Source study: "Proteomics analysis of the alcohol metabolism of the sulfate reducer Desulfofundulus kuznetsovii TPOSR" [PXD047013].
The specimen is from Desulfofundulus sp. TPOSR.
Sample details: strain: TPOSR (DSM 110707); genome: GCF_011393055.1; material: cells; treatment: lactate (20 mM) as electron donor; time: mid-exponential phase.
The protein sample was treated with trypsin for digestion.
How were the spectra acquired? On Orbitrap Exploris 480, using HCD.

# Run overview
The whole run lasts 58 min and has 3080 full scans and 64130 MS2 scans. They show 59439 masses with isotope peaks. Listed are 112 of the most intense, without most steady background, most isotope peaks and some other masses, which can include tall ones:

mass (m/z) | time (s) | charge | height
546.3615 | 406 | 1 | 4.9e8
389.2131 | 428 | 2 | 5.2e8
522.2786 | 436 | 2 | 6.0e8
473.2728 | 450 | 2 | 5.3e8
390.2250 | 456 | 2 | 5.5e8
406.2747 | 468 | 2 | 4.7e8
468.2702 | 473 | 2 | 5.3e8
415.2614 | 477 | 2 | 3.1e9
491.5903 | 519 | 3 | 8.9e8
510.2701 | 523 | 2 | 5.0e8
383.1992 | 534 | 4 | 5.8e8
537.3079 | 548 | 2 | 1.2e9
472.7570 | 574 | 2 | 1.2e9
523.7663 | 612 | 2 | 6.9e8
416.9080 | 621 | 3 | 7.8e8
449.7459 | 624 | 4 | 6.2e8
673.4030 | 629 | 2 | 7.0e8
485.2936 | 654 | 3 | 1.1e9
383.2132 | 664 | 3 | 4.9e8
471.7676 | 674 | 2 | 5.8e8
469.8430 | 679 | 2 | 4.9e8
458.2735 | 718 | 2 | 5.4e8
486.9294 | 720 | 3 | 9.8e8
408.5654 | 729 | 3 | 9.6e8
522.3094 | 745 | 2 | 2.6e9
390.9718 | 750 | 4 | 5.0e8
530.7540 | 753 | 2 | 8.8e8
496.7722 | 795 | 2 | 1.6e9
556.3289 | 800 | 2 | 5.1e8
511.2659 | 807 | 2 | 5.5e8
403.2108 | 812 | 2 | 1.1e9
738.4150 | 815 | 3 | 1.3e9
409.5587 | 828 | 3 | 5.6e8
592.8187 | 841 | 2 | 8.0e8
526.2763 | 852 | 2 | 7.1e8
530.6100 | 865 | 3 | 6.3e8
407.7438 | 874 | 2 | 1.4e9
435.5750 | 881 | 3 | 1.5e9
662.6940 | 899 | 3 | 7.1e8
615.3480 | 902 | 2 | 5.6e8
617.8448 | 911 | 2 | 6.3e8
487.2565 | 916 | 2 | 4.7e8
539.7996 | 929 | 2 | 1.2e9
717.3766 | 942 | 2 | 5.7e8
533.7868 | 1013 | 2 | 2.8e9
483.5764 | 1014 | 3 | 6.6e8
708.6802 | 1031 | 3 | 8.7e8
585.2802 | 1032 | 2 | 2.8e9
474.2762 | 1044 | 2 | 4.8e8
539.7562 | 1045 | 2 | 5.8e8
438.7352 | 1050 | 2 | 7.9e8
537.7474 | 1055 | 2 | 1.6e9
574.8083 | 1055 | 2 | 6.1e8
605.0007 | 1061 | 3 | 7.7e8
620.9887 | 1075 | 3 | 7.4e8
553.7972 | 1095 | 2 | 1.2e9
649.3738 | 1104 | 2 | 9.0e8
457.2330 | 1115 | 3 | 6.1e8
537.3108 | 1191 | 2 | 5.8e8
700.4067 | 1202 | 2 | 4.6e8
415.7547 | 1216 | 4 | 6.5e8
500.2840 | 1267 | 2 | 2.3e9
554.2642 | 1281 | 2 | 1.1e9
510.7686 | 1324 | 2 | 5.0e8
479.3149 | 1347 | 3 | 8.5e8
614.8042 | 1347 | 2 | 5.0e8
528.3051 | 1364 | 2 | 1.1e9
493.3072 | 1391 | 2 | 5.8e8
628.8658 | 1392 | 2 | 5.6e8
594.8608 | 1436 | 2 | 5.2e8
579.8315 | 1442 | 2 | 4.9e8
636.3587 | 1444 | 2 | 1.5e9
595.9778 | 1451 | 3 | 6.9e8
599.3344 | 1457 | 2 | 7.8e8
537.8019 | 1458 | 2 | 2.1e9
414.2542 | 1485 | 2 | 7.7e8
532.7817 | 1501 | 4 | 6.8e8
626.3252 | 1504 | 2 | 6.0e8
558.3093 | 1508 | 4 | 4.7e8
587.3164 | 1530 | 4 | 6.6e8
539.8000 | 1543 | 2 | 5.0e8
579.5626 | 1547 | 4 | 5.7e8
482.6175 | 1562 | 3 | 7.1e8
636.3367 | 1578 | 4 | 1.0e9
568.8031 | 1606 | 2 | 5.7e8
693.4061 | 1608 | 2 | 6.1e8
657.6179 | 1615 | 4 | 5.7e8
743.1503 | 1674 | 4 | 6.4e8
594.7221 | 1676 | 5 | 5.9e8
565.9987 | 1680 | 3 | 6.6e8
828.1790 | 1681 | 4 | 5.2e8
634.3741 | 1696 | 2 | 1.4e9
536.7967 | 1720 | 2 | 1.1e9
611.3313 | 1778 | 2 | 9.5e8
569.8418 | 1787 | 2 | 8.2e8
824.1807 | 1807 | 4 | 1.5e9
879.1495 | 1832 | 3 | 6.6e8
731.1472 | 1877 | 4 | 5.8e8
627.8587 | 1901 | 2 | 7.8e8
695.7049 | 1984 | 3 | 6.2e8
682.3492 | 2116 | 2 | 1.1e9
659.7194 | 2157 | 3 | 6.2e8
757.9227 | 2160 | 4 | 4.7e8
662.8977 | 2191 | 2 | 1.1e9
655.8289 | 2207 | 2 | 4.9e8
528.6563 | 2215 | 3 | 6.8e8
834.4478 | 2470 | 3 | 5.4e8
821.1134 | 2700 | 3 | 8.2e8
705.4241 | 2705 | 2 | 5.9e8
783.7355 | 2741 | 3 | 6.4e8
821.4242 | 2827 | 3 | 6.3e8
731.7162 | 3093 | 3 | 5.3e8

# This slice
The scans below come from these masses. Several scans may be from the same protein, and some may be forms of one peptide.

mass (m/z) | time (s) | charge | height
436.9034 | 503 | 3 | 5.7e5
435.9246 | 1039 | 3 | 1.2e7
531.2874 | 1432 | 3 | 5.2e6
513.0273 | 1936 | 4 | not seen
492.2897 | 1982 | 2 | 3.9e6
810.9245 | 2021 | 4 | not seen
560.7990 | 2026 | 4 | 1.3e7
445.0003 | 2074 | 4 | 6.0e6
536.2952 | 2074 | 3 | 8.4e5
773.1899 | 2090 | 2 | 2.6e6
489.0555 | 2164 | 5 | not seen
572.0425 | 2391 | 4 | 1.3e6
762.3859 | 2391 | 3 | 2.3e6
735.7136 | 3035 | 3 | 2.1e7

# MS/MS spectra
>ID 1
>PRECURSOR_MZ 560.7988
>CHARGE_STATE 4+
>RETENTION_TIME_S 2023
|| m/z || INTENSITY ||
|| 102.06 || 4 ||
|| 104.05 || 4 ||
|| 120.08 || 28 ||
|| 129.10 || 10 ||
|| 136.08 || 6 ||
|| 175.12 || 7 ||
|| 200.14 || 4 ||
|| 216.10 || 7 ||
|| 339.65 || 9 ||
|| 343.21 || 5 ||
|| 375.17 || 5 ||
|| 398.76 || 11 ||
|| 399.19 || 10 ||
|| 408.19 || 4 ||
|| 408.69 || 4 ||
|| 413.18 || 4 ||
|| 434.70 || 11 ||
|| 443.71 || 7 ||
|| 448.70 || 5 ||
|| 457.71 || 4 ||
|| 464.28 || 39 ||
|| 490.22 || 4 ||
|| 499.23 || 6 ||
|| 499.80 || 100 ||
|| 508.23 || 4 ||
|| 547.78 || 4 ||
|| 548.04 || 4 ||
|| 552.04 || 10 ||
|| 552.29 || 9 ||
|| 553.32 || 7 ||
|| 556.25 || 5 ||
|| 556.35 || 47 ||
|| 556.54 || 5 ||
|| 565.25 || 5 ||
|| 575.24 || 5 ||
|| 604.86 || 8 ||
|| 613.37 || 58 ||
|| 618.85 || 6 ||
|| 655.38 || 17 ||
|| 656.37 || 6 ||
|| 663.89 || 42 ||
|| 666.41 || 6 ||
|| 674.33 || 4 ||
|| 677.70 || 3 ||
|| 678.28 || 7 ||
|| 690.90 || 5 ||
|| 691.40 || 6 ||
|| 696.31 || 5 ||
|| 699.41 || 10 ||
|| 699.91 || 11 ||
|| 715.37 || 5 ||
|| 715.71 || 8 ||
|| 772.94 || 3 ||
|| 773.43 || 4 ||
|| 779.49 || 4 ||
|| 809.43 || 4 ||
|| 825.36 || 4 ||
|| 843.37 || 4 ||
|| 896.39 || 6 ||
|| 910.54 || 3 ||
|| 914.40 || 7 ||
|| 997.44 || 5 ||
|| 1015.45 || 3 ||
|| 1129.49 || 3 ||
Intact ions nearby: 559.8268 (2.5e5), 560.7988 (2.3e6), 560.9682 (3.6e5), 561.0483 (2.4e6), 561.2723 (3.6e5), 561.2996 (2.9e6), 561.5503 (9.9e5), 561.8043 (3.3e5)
Leading candidate: EKEHGDFATNLAMLLARPAR
Chance of being right: 99%
Could also be: none
Peak annotations: a1 = 102.06, imm(M) = 104.05, imm(F) = 120.08, y1 = 175.12, TN internal = 216.10, b6-H2O++ = 339.65, y3 = 343.21, y7++ = 398.76, b7-H2O++ = 413.18, b8-H2O++ = 448.70, b8++ = 457.71, y8++ = 464.28, b9-H2O++ = 499.23, y9++ = 499.80, b9++ = 508.23, y5-NH3 = 553.32, b10-H2O++ = 556.25, y10++ = 556.35, precursor-NH3++++ = 556.54, b10++ = 565.25, y11-NH3++ = 604.86, y11++ = 613.37, y12-NH3++ = 655.38, y12++ = 663.89, y6-NH3 = 666.41, b6-H2O = 678.28, y13-NH3++ = 690.90, y13++ = 699.41, y13++ isotope = 699.91, y14++ = 772.94, y7-NH3 = 779.49, b7-H2O = 825.36, b7 = 843.37, b8-H2O = 896.39, y8-NH3 = 910.54, b8 = 914.40, b9-H2O = 997.44, b9 = 1015.45, b10 = 1129.49

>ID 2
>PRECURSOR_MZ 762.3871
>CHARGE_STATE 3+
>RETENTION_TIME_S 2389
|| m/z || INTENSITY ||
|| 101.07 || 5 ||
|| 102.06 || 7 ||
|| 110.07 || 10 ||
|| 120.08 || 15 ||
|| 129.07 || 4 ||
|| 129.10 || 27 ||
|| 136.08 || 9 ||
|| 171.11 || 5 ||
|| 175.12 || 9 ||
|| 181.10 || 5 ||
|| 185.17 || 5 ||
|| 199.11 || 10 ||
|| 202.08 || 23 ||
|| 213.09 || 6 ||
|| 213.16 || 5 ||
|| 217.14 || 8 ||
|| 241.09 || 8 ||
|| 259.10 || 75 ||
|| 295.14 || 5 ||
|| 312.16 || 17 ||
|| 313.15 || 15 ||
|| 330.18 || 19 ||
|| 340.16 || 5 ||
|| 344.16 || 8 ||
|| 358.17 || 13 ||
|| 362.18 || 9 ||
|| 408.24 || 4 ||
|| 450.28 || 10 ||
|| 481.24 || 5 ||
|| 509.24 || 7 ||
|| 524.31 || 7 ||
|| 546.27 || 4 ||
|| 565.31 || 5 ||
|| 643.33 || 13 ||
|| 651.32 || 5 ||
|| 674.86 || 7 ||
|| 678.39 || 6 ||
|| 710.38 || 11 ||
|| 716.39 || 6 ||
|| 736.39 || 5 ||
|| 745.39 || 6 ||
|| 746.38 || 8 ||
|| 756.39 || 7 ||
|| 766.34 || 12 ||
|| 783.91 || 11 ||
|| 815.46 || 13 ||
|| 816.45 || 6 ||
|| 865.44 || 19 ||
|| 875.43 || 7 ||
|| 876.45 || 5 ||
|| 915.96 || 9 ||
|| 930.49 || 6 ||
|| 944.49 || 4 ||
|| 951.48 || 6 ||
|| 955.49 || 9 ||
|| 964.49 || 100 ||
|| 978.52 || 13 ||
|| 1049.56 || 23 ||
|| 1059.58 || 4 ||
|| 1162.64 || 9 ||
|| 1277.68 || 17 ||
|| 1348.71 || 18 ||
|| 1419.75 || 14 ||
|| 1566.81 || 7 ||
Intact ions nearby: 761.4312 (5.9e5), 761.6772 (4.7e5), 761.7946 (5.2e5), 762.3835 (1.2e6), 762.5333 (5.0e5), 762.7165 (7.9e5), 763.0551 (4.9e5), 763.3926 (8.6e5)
Leading candidate: SNGVPTYFAADIAYHLDKFR
Chance of being right: 99%
Could also be: none
Peak annotations: imm(H) = 110.07, imm(F) = 120.08, imm(Y) = 136.08, PT-CO internal = 171.11, y1 = 175.12, PT-H2O internal = 181.10, PT internal = 199.11, b2 = 202.08, b3-H2O = 241.09, b3 = 259.10, a4 = 330.18, b4-H2O = 340.16, PTY-H2O internal = 344.16, b4 = 358.17, PTY internal = 362.18, y3 = 450.28, PTYF internal = 509.24, y4 = 565.31, PTYFAA internal = 651.32, y11++ = 674.86, y5 = 678.39, y12++ = 710.38, precursor-H2O+++ = 756.39, y13++ = 783.91, y6 = 815.46, y14++ = 865.44, y15++ = 915.96, y16-H2O++ = 955.49, y16++ = 964.49, y7 = 978.52, y8 = 1049.56, y9 = 1162.64, y10 = 1277.68, y11 = 1348.71, y12 = 1419.75, y13 = 1566.81

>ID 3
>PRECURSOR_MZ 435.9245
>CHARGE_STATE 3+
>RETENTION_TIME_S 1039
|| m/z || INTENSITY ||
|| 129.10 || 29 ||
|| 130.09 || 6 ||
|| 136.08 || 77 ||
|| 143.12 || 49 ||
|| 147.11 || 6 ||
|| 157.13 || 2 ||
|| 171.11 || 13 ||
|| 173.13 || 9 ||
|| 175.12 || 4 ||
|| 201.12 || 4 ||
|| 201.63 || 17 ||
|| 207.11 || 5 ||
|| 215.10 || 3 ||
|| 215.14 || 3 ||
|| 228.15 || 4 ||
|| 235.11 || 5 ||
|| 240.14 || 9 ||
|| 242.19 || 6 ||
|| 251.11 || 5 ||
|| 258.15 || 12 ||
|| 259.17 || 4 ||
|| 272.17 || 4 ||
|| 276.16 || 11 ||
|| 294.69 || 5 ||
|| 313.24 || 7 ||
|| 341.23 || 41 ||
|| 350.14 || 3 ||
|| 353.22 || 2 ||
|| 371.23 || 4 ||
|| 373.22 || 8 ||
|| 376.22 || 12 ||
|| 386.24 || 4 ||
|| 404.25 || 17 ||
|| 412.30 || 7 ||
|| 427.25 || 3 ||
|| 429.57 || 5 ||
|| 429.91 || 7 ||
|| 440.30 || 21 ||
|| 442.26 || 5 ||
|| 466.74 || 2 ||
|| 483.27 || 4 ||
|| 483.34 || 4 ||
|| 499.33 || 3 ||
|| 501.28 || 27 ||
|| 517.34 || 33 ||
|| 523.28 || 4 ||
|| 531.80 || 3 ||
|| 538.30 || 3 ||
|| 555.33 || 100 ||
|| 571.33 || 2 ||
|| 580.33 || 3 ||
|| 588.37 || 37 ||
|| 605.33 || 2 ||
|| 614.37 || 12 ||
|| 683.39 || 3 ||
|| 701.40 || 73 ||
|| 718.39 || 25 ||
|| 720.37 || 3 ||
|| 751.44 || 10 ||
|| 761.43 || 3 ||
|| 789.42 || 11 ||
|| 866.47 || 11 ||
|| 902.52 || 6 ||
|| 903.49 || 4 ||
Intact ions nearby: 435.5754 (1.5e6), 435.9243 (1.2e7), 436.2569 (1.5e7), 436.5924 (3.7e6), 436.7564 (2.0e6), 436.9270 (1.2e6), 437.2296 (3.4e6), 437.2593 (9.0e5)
Leading candidate: RALVDYALKEK
Chance of being right: 99%
Could also be: none
Peak annotations: y1-H2O = 129.10, y1-NH3 = 130.09, imm(Y) = 136.08, y1 = 147.11, YA-CO internal = 207.11, VD internal = 215.10, b2 = 228.15, YA internal = 235.11, LK internal = 242.19, y2-H2O = 258.15, y4++ = 259.17, y2 = 276.16, y5++ = 294.69, a3 = 313.24, b3 = 341.23, DYA internal = 350.14, LKE-H2O internal = 353.22, LKE internal = 371.23, y6++ = 376.22, y3-H2O = 386.24, y3 = 404.25, a4 = 412.30, b4 = 440.30, ALKE internal = 442.26, y4-H2O = 499.33, y4 = 517.34, b5-NH3 = 538.30, b5 = 555.33, b10++ = 580.33, y5 = 588.37, b6 = 718.39, y6 = 751.44, a7 = 761.43, b7 = 789.42, y7 = 866.47, b8 = 902.52

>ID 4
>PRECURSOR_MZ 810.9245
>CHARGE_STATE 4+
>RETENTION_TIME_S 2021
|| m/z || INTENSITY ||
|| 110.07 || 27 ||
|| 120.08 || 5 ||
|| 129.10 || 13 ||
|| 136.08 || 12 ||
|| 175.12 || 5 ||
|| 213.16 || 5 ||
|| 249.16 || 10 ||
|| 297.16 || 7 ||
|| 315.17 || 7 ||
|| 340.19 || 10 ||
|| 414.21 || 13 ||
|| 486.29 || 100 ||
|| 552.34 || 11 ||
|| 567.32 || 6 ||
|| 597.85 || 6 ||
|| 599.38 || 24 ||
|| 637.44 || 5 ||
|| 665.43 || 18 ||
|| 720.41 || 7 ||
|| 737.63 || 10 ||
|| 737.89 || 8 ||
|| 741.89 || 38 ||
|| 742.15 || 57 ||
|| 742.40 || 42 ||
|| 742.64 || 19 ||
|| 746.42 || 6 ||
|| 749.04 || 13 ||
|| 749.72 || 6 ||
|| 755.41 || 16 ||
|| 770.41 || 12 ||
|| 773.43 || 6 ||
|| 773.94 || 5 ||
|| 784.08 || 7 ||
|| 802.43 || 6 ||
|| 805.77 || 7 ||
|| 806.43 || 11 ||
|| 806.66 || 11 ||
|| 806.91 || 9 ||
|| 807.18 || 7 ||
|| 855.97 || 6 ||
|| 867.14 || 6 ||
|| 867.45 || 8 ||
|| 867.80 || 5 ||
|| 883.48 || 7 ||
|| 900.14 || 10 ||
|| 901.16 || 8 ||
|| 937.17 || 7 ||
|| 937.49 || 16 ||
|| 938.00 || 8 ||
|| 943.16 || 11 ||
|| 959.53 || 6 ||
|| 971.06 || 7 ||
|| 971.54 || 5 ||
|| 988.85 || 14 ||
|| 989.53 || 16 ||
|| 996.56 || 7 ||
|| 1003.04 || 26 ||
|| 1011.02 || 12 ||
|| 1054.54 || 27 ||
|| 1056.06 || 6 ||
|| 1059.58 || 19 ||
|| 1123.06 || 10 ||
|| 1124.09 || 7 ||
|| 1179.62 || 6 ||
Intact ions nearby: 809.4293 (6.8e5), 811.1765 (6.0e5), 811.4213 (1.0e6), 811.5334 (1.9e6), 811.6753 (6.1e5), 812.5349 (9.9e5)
Leading candidate: YLHEVAGLLHSFYNSHRVITGDEALTAAR
Chance of being right: 90%
Could also be: none
Peak annotations: imm(H) = 110.07, imm(F) = 120.08, imm(Y) = 136.08, y1 = 175.12, a2 = 249.16, b3 = 414.21, b10++ = 567.32, y14-H2O++ = 746.42, y20+++ = 749.04, y14++ = 755.41, precursor-H2O++++ = 806.43, precursor-NH3++++ = 806.66, precursor-NH3++++ isotope = 806.91, y16++ = 855.97, y24+++ = 867.14, b8 = 883.48, y25+++ = 900.14, y17++ = 937.49, y26+++ = 943.16, y27+++ = 988.85, b9 = 996.56, y18++ = 1011.02, y19++ = 1054.54, y20++ = 1123.06, y21++ = 1179.62

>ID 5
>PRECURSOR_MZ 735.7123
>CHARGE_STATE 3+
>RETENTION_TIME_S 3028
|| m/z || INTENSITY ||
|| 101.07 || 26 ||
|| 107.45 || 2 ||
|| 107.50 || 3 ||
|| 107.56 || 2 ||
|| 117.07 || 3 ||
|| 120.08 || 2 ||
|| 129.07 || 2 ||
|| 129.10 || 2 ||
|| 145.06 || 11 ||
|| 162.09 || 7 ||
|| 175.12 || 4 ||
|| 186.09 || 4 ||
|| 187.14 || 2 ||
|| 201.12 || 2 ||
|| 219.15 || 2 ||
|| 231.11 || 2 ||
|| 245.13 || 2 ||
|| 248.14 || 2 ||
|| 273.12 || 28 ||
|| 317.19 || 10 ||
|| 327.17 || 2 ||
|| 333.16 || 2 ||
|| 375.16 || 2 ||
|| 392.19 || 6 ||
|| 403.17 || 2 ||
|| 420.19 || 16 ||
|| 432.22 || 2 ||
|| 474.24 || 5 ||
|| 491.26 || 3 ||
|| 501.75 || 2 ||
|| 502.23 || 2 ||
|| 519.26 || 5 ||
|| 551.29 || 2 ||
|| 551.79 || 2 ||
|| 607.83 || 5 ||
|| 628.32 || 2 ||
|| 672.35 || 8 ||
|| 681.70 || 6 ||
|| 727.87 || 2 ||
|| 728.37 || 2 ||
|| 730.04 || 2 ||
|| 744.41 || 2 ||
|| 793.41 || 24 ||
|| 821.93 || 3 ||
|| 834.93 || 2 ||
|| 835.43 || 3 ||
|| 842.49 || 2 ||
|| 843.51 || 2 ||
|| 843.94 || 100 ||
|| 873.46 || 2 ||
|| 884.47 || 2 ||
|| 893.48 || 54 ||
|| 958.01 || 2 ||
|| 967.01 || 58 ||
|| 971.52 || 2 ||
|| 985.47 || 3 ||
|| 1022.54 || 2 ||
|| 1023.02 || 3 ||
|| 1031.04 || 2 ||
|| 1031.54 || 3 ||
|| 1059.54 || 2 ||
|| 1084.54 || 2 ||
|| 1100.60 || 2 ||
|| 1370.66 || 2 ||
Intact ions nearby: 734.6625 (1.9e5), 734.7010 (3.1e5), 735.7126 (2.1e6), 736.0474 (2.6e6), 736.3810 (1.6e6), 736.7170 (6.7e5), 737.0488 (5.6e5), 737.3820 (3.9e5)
Leading candidate: SGQFVTLEELVEEVGRDAAR
Chance of being right: 99%
Could also be: none
Peak annotations: imm(Q) = 101.07, a2 = 117.07, imm(F) = 120.08, b2 = 145.06, y1 = 175.12, GQ internal = 186.09, VT internal = 201.12, a3 = 245.13, b3 = 273.12, y3 = 317.19, GQF internal = 333.16, a4 = 392.19, b4-NH3 = 403.17, b4 = 420.19, y4 = 432.22, a5 = 491.26, y9++ = 501.75, b5-NH3 = 502.23, b5 = 519.26, y10++ = 551.29, y10++ isotope = 551.79, y11++ = 607.83, y6-NH3 = 628.32, y12++ = 672.35, y13-H2O++ = 727.87, y13-NH3++ = 728.37, precursor-NH3+++ = 730.04, y7 = 744.41, y14++ = 793.41, y15-H2O++ = 834.93, y15-NH3++ = 835.43, y15++ = 843.94, y8 = 873.46, y16-H2O++ = 884.47, y16++ = 893.48, y17-H2O++ = 958.01, y17++ = 967.01, y9-NH3 = 985.47, y18++ = 1031.04, y18++ isotope = 1031.54, y10-NH3 = 1084.54

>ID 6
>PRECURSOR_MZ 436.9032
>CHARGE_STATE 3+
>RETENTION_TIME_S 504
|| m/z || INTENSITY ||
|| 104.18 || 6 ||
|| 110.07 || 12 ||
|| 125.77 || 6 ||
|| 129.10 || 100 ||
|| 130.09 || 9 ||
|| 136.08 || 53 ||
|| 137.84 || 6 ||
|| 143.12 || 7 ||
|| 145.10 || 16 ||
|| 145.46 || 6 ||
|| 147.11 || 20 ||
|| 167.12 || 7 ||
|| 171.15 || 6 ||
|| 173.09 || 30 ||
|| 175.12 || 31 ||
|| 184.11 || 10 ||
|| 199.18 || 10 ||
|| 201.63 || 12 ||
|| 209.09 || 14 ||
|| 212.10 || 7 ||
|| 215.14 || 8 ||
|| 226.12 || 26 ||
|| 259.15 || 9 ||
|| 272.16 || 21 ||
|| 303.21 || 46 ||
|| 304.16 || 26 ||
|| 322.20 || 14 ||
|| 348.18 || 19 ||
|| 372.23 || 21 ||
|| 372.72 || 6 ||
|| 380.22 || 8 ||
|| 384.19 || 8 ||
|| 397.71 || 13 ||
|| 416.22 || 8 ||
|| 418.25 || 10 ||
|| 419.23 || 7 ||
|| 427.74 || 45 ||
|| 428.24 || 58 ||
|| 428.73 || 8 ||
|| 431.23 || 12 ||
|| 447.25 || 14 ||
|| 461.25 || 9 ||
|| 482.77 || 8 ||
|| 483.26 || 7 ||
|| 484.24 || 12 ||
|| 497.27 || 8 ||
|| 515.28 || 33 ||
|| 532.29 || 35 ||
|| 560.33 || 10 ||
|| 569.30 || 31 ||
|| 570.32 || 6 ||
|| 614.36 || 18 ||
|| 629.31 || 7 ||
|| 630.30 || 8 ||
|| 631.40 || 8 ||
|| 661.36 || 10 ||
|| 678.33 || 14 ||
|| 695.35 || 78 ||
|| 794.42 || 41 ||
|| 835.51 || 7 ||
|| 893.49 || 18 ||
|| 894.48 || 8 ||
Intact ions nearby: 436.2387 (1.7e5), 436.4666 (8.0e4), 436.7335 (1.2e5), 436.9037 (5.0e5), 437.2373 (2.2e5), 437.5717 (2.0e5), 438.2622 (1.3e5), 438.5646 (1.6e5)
Leading candidate: DKTAVVYNDKR
Chance of being right: 98%
Could also be: none
Peak annotations: imm(Y) = 136.08, b3++ = 173.09, y1 = 175.12, b2-H2O = 226.12, TAV internal = 272.16, y2 = 303.21, y5++ = 348.18, y6++ = 397.71, b4 = 416.22, y3 = 418.25, precursor-NH3+++ = 431.23, y7++ = 447.25, y8++ = 482.77, b5-H2O = 497.27, b5 = 515.28, y4 = 532.29, b6 = 614.36, y5-NH3 = 678.33, y5 = 695.35, y6 = 794.42, y7 = 893.49

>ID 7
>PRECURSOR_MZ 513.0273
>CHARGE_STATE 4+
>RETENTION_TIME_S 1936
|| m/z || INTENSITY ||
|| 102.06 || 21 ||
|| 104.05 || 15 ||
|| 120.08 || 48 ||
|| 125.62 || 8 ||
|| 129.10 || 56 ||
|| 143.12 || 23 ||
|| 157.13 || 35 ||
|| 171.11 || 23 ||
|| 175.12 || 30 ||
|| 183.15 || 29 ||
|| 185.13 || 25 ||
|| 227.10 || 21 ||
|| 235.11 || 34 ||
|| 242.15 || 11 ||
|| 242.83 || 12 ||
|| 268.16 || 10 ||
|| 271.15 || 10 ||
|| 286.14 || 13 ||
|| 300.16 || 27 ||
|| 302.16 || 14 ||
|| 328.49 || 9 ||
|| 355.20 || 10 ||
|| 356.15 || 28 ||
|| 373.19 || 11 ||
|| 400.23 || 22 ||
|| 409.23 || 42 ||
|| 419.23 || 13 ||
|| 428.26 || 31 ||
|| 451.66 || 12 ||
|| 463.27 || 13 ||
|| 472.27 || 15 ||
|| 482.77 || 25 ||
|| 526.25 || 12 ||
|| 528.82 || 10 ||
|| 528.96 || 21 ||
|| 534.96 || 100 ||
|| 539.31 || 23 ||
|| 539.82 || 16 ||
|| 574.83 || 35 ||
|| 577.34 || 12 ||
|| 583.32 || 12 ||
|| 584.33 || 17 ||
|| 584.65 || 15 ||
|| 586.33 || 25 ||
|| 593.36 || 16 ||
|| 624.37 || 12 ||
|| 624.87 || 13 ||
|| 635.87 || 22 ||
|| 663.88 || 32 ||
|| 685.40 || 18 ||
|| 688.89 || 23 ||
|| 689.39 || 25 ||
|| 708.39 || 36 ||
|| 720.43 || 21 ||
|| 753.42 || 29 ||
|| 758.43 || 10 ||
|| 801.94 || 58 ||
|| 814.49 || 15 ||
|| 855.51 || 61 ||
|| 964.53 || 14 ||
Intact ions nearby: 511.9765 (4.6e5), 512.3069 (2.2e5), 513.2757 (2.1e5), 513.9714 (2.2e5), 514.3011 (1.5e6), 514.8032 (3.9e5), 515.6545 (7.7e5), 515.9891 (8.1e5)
Leading candidate: LADFPEEVALGAKDLAPHR
Chance of being right: 99%
Could also be: none
Peak annotations: imm(E) = 102.06, imm(F) = 120.08, VA-CO internal = 143.12, a2 = 157.13, VA internal = 171.11, y1 = 175.12, b2 = 185.13, PE internal = 227.10, b3 = 300.16, PEE internal = 356.15, y3 = 409.23, y9++ = 482.77, PEEVA internal = 526.25, y15+++ = 534.96, y10++ = 539.31, y11++ = 574.83, y5 = 593.36, y12++ = 624.37, y12++ isotope = 624.87, y13++ = 688.89, y13++ isotope = 689.39, y6 = 708.39, y14++ = 753.42, y15++ = 801.94, y9 = 964.53

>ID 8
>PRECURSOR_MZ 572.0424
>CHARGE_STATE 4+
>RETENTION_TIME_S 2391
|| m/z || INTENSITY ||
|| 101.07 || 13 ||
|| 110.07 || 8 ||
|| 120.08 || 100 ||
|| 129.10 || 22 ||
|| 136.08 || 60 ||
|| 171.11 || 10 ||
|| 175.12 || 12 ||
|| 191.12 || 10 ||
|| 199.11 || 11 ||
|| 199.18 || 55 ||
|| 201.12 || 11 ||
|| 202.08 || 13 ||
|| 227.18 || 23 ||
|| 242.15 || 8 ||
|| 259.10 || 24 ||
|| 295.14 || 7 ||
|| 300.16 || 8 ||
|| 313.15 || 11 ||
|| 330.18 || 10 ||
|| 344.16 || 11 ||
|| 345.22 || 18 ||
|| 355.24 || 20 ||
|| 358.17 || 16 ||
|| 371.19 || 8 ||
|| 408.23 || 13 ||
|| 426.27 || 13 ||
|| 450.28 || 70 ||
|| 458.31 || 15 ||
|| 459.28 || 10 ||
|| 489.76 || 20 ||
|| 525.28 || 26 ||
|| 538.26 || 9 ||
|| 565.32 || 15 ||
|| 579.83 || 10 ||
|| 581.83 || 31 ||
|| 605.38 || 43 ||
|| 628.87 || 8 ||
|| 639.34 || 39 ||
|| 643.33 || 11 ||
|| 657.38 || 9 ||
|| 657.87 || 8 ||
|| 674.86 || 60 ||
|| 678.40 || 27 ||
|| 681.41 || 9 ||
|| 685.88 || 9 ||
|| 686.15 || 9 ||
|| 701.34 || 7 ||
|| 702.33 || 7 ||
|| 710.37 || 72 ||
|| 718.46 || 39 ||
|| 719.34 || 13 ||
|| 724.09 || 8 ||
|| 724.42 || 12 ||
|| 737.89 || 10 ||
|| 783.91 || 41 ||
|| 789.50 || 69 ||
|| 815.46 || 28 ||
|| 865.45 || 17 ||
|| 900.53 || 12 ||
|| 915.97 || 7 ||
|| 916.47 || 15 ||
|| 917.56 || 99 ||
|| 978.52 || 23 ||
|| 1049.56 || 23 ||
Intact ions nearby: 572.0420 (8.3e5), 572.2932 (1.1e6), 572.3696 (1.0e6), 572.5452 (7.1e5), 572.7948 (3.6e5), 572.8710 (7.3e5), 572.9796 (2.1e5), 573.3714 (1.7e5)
Same neutral mass as scan 2, in a different charge state and at about the same time. Shared peaks include that scan's y6, y7, y8, y11++, y12++, y13++, y14++ and y15++.
Leading candidate: SNGVPTYFAADIAYHLDKFR
Chance of being right: 99%
Could also be: none
Peak annotations: imm(H) = 110.07, imm(F) = 120.08, imm(Y) = 136.08, PT-CO internal = 171.11, y1 = 175.12, PT internal = 199.11, b2 = 202.08, b3 = 259.10, ADI internal = 300.16, a4 = 330.18, b4 = 358.17, AADI internal = 371.19, y6++ = 408.23, y3 = 450.28, y7++ = 489.76, y8++ = 525.28, b6-H2O = 538.26, y4 = 565.32, y9++ = 581.83, y10++ = 639.34, y16+++ = 643.33, y11++ = 674.86, y5 = 678.40, y12++ = 710.37, b7 = 719.34, y13++ = 783.91, y6 = 815.46, y14++ = 865.45, y15++ = 915.97, y15++ isotope = 916.47, y7 = 978.52, y8 = 1049.56
Looks chimeric with: IIQAIFLGLR/2 at m/z 572.37, with b2 = 227.18, y3 = 345.22, b3 = 355.24, b4 = 426.27, y4 = 458.31, y5 = 605.38, y6 = 718.46, y7 = 789.50, y8 = 917.56

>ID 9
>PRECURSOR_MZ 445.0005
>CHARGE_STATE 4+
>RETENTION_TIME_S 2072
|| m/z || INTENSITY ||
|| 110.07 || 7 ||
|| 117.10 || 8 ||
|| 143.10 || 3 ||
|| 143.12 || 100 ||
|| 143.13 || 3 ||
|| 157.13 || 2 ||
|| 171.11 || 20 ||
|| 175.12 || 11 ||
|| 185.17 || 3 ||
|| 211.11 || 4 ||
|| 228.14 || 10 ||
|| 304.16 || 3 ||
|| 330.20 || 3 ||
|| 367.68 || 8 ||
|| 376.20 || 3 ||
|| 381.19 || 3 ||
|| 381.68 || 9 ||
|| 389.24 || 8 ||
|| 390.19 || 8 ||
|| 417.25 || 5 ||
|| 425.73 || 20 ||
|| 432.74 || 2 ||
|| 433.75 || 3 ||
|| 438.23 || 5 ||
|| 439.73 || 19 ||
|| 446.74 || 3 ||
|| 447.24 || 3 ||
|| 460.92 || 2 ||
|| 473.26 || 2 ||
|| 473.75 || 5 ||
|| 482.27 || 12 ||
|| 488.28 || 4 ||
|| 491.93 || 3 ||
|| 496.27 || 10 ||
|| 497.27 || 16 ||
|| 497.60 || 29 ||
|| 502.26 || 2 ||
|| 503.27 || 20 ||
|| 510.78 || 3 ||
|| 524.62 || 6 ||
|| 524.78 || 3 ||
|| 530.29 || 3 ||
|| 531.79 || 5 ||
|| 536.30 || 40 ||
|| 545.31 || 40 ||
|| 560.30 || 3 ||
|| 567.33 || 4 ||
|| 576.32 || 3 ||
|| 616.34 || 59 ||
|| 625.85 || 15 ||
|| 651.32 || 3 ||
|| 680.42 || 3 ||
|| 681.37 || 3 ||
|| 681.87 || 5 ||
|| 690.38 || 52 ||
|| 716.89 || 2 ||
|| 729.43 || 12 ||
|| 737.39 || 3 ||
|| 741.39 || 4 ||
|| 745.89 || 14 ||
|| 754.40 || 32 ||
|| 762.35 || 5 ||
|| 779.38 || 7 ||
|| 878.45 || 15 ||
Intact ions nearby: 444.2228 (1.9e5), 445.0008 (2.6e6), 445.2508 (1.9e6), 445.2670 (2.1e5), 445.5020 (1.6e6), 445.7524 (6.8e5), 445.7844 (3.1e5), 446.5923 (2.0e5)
Leading candidate: GLVQEVREHLAGALER
Chance of being right: 99%
Could also be: none
Peak annotations: imm(H) = 110.07, a2 = 143.12, b2 = 171.11, y1 = 175.12, VQ internal = 228.14, y2 = 304.16, y3 = 417.25, y8++ = 433.75, y4 = 488.28, y13+++ = 503.27, b9++ = 524.78, y14+++ = 536.30, y5 = 545.31, y10++ = 576.32, y6 = 616.34, y11++ = 625.85, y12-H2O++ = 681.37, y12-NH3++ = 681.87, y12++ = 690.38, y7 = 729.43, y13-NH3++ = 745.89, y13++ = 754.40

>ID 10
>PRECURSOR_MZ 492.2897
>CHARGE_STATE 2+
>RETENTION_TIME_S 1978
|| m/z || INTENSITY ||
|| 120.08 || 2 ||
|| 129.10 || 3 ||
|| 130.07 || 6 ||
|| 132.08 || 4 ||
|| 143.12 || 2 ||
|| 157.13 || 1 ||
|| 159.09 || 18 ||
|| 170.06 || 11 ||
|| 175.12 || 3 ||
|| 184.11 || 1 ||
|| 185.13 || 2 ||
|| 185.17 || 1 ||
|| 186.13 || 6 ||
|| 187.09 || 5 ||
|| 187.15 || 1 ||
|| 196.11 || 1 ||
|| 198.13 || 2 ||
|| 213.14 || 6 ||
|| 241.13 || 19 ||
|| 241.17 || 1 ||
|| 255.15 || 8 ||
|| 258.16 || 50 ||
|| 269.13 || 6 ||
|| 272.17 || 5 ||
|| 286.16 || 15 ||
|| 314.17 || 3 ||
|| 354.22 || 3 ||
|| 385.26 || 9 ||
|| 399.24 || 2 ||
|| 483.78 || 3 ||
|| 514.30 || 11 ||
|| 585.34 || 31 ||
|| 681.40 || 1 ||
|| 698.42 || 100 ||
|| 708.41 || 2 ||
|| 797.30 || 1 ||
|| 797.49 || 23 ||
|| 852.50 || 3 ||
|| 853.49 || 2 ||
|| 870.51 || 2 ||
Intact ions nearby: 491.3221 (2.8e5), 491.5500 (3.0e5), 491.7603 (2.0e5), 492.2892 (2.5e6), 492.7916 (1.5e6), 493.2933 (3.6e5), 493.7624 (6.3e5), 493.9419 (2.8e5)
Leading candidate: WVLAELPR
Chance of being right: 99%
Could also be: none
Peak annotations: LA-CO internal = 157.13, imm(W) = 159.09, y1 = 175.12, LA internal = 185.13, y2-NH3 = 255.15, a2 = 258.16, y2 = 272.17, b2 = 286.16, LAE internal = 314.17, y3 = 385.26, b3 = 399.24, precursor-NH3++ = 483.78, y4 = 514.30, y5 = 585.34, y6-NH3 = 681.40, y6 = 698.42, y7 = 797.49

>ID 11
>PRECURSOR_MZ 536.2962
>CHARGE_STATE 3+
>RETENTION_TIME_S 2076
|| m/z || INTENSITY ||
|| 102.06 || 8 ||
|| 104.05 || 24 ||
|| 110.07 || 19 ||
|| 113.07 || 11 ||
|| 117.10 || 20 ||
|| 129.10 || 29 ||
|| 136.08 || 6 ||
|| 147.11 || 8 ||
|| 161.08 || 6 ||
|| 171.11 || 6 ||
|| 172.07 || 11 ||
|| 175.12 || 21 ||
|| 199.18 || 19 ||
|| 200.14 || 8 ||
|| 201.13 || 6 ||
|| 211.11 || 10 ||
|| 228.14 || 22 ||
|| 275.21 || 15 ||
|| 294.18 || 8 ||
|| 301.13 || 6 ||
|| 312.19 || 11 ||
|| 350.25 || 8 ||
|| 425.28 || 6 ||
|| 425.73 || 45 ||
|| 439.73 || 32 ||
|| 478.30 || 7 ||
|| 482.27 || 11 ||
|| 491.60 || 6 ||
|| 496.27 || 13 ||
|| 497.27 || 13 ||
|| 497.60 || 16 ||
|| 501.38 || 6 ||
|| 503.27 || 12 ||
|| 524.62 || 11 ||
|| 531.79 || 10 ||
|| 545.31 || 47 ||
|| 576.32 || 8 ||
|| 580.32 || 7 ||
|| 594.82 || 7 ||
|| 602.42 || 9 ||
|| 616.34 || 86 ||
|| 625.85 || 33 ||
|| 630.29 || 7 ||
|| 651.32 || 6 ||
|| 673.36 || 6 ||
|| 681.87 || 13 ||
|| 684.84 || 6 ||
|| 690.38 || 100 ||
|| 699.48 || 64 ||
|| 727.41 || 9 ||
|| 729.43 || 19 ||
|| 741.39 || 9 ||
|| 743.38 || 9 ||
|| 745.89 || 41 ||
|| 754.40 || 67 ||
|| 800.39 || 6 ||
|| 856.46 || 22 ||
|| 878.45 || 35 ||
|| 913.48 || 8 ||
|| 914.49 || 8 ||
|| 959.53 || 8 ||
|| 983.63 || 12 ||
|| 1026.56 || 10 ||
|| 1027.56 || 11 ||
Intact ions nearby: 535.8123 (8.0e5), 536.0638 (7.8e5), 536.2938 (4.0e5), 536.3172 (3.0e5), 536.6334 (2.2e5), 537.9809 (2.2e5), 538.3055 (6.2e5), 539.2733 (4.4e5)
Relative to scan 9, this peptide measures about 170.11 Da lighter. The two peak together, so the shorter may have broken off the longer in the ion source. Recurring here: that scan's y5, y6, y7, y10++, y11++, y12++, y13++ and y13+++. Shifted by that mass, divided by the ion's charge: scan 9's b9++ to 439.73 (b7++ here).
Leading candidate: VQEVREHLAGALER
Chance of being right: 99%
Could also be: none
Peak annotations: imm(E) = 102.06, imm(H) = 110.07, y1 = 175.12, a2 = 200.14, b2-NH3 = 211.11, b2 = 228.14, b7++ = 439.73, b8++ = 496.27, y13+++ = 503.27, b9++ = 531.79, y5 = 545.31, y10++ = 576.32, y6 = 616.34, y11++ = 625.85, y12++ = 690.38, y7 = 729.43, b6 = 741.39, y13-NH3++ = 745.89, y13++ = 754.40, b7 = 878.45

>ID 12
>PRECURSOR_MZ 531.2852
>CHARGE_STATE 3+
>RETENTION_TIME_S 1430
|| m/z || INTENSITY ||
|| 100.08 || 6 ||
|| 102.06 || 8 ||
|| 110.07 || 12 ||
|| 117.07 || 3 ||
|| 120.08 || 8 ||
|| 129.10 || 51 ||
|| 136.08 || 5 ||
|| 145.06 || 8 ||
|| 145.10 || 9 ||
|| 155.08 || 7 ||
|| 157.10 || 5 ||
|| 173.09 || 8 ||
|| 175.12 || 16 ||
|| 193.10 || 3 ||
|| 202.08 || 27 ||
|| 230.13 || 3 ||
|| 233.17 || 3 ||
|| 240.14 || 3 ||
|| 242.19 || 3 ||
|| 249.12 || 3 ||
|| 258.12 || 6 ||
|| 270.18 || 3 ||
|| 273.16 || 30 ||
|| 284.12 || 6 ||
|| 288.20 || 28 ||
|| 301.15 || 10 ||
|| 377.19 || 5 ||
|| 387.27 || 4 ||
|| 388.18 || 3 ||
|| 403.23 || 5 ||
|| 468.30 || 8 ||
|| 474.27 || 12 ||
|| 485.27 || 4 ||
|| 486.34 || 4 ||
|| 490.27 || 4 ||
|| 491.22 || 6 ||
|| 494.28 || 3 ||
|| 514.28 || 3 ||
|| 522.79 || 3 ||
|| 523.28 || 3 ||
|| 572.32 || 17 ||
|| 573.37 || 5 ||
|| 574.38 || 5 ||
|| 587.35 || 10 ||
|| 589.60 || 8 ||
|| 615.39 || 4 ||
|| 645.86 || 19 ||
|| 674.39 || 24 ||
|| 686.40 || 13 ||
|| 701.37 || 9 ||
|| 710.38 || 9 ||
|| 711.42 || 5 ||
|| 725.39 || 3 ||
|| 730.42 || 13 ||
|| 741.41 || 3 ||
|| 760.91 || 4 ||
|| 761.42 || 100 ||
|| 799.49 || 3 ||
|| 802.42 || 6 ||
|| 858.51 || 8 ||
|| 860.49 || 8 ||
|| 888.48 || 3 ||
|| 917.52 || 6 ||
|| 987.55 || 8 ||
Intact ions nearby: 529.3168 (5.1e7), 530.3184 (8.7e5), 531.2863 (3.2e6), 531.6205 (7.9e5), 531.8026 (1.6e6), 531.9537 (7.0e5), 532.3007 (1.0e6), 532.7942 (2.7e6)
Leading candidate: ATEFGVEKDEVLVR
Chance of being right: 99%
Could also be: none
Peak annotations: imm(E) = 102.06, imm(F) = 120.08, a2 = 145.10, b2-H2O = 155.08, b2 = 173.09, y1 = 175.12, b3-H2O = 284.12, y3 = 387.27, y8-H2O++ = 485.27, y4 = 486.34, y8++ = 494.28, y10++ = 572.32, y5 = 615.39, y11++ = 645.86, y12-H2O++ = 701.37, y12++ = 710.38, y6 = 730.42, y13++ = 760.91, y7 = 858.51, y8 = 987.55

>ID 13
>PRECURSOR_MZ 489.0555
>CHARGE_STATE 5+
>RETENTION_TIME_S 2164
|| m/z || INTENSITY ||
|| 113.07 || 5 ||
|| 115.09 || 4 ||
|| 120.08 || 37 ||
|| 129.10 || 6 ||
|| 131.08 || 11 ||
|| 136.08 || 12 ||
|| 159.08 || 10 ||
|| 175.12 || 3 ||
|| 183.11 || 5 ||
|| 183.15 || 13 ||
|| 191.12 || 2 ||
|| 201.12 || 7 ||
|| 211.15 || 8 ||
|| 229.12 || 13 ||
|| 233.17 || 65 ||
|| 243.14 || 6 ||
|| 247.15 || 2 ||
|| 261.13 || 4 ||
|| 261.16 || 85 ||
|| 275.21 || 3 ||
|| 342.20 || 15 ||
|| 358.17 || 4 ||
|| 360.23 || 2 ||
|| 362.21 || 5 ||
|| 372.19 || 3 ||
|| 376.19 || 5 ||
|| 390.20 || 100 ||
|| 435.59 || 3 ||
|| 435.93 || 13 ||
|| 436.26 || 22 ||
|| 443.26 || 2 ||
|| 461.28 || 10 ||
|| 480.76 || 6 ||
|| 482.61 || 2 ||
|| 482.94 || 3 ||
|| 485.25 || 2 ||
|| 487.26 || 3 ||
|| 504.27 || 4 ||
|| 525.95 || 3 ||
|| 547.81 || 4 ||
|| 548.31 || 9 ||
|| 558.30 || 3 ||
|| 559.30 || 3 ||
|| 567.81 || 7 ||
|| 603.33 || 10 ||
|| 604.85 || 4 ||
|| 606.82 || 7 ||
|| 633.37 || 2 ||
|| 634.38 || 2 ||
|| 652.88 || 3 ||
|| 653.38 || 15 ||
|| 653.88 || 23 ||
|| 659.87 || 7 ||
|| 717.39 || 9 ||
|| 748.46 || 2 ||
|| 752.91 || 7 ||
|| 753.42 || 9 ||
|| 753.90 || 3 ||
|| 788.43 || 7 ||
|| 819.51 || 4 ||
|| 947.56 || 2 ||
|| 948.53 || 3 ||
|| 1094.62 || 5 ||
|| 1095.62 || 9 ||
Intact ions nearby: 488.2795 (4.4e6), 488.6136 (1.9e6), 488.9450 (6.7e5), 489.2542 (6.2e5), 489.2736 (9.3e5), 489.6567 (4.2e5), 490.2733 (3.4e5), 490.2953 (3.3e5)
Relative to scan 8, this peptide measures about 156.10 Da heavier. Shared peaks include that scan's b4 and y1. Moved by the same mass, divided by the ion's charge: that scan's y7++ to 567.81 (y8++ here), y8++ to 603.33 (y9++ here), y9++ to 659.87 (y10++ here), y10++ to 717.39 (y11++ here), y11++ to 752.91 (y12++ here).
Leading candidate: SNGVPTYFAADIAYHLDKFRR
Chance of being right: 90%
Could also be: none
Peak annotations: imm(F) = 120.08, imm(Y) = 136.08, y1 = 175.12, b4 = 358.17, y13+++ = 525.95, y8-NH3++ = 559.30, y8++ = 567.81, y9++ = 603.33, y10++ = 659.87, y11++ = 717.39, y12++ = 752.91, y13++ = 788.43

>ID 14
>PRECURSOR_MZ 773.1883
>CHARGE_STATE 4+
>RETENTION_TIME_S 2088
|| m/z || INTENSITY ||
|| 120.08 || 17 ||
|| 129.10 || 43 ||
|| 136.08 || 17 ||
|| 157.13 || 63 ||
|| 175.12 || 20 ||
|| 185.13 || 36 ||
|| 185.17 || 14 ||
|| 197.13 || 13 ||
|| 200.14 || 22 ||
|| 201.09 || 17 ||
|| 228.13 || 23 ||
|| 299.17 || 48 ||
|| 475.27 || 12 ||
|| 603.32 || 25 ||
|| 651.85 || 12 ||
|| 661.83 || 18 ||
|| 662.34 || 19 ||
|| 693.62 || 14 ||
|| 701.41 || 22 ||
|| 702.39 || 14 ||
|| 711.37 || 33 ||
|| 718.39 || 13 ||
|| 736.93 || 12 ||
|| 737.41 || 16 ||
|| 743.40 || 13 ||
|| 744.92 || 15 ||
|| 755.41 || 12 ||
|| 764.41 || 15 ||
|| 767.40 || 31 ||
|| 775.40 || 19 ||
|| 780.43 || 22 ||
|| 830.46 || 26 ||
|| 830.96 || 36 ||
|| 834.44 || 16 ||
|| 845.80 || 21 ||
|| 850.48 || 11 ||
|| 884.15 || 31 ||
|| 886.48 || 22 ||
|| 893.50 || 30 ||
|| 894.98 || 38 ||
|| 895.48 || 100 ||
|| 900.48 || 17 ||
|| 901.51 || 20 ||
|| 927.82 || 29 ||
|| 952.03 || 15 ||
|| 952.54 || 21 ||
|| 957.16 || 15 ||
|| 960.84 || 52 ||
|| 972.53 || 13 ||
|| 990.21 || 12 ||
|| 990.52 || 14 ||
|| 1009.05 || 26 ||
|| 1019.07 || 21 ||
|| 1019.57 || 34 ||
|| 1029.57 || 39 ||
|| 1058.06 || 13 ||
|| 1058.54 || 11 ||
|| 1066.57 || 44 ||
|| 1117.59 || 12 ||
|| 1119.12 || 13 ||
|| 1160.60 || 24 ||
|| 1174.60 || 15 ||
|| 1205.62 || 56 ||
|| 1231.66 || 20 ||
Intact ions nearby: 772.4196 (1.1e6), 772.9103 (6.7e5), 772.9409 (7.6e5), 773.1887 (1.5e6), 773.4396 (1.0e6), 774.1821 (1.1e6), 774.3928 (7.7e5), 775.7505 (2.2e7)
Leading candidate: ALNLAGVNVTVPHKEKVIPYLDELTAGAR at M+1
Chance of being right: 85%
Could also be: other, probability 15%
Peak annotations: imm(Y) = 136.08, a2 = 157.13, y1 = 175.12, b2 = 185.13, AGV internal = 228.13, b3 = 299.17, y5 = 475.27, y11++ = 603.32, y23+++ = 850.48, y16-NH3++ = 893.50, y18++ = 1019.07, y18++ isotope = 1019.57, y20++ = 1119.12, y11 = 1205.62

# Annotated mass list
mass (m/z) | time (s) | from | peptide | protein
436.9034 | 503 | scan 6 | DKTAVVYNDKR | Fatty-acyl-CoA synthase (A0A1M6K6N0)
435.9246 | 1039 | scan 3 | RALVDYALKEK | argS
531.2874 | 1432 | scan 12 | ATEFGVEKDEVLVR | argS
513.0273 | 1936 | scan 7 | LADFPEEVALGAKDLAPHR | argS
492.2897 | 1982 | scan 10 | WVLAELPR | argS
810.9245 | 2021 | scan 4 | YLHEVAGLLHSFYNSHRVITGDEALTAAR | argS
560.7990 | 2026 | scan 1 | EKEHGDFATNLAMLLARPAR | argS
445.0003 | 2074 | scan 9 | GLVQEVREHLAGALER | argS
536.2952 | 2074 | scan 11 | VQEVREHLAGALER | argS
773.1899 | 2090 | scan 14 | ALNLAGVNVTVPHKEKVIPYLDELTAGAR at M+1 | aroE
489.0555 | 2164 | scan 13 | SNGVPTYFAADIAYHLDKFRR | argS
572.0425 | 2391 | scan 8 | SNGVPTYFAADIAYHLDKFR | argS
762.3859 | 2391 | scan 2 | SNGVPTYFAADIAYHLDKFR | argS
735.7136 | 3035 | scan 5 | SGQFVTLEELVEEVGRDAAR | argS

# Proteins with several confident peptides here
- Scans 1, 2, 3, 4, 5, 7, 8, 9, 10, 11, 12 and 13: 11 peptides of Arginine--tRNA ligase (argS, A0A1M6KBN1, Desulfofundulus thermosubterraneus). These scans cover residues 3-18, 44-63, 103-110, 236-246, 300-334, 391-410, 482-500 and 504-532 of its 558 residues.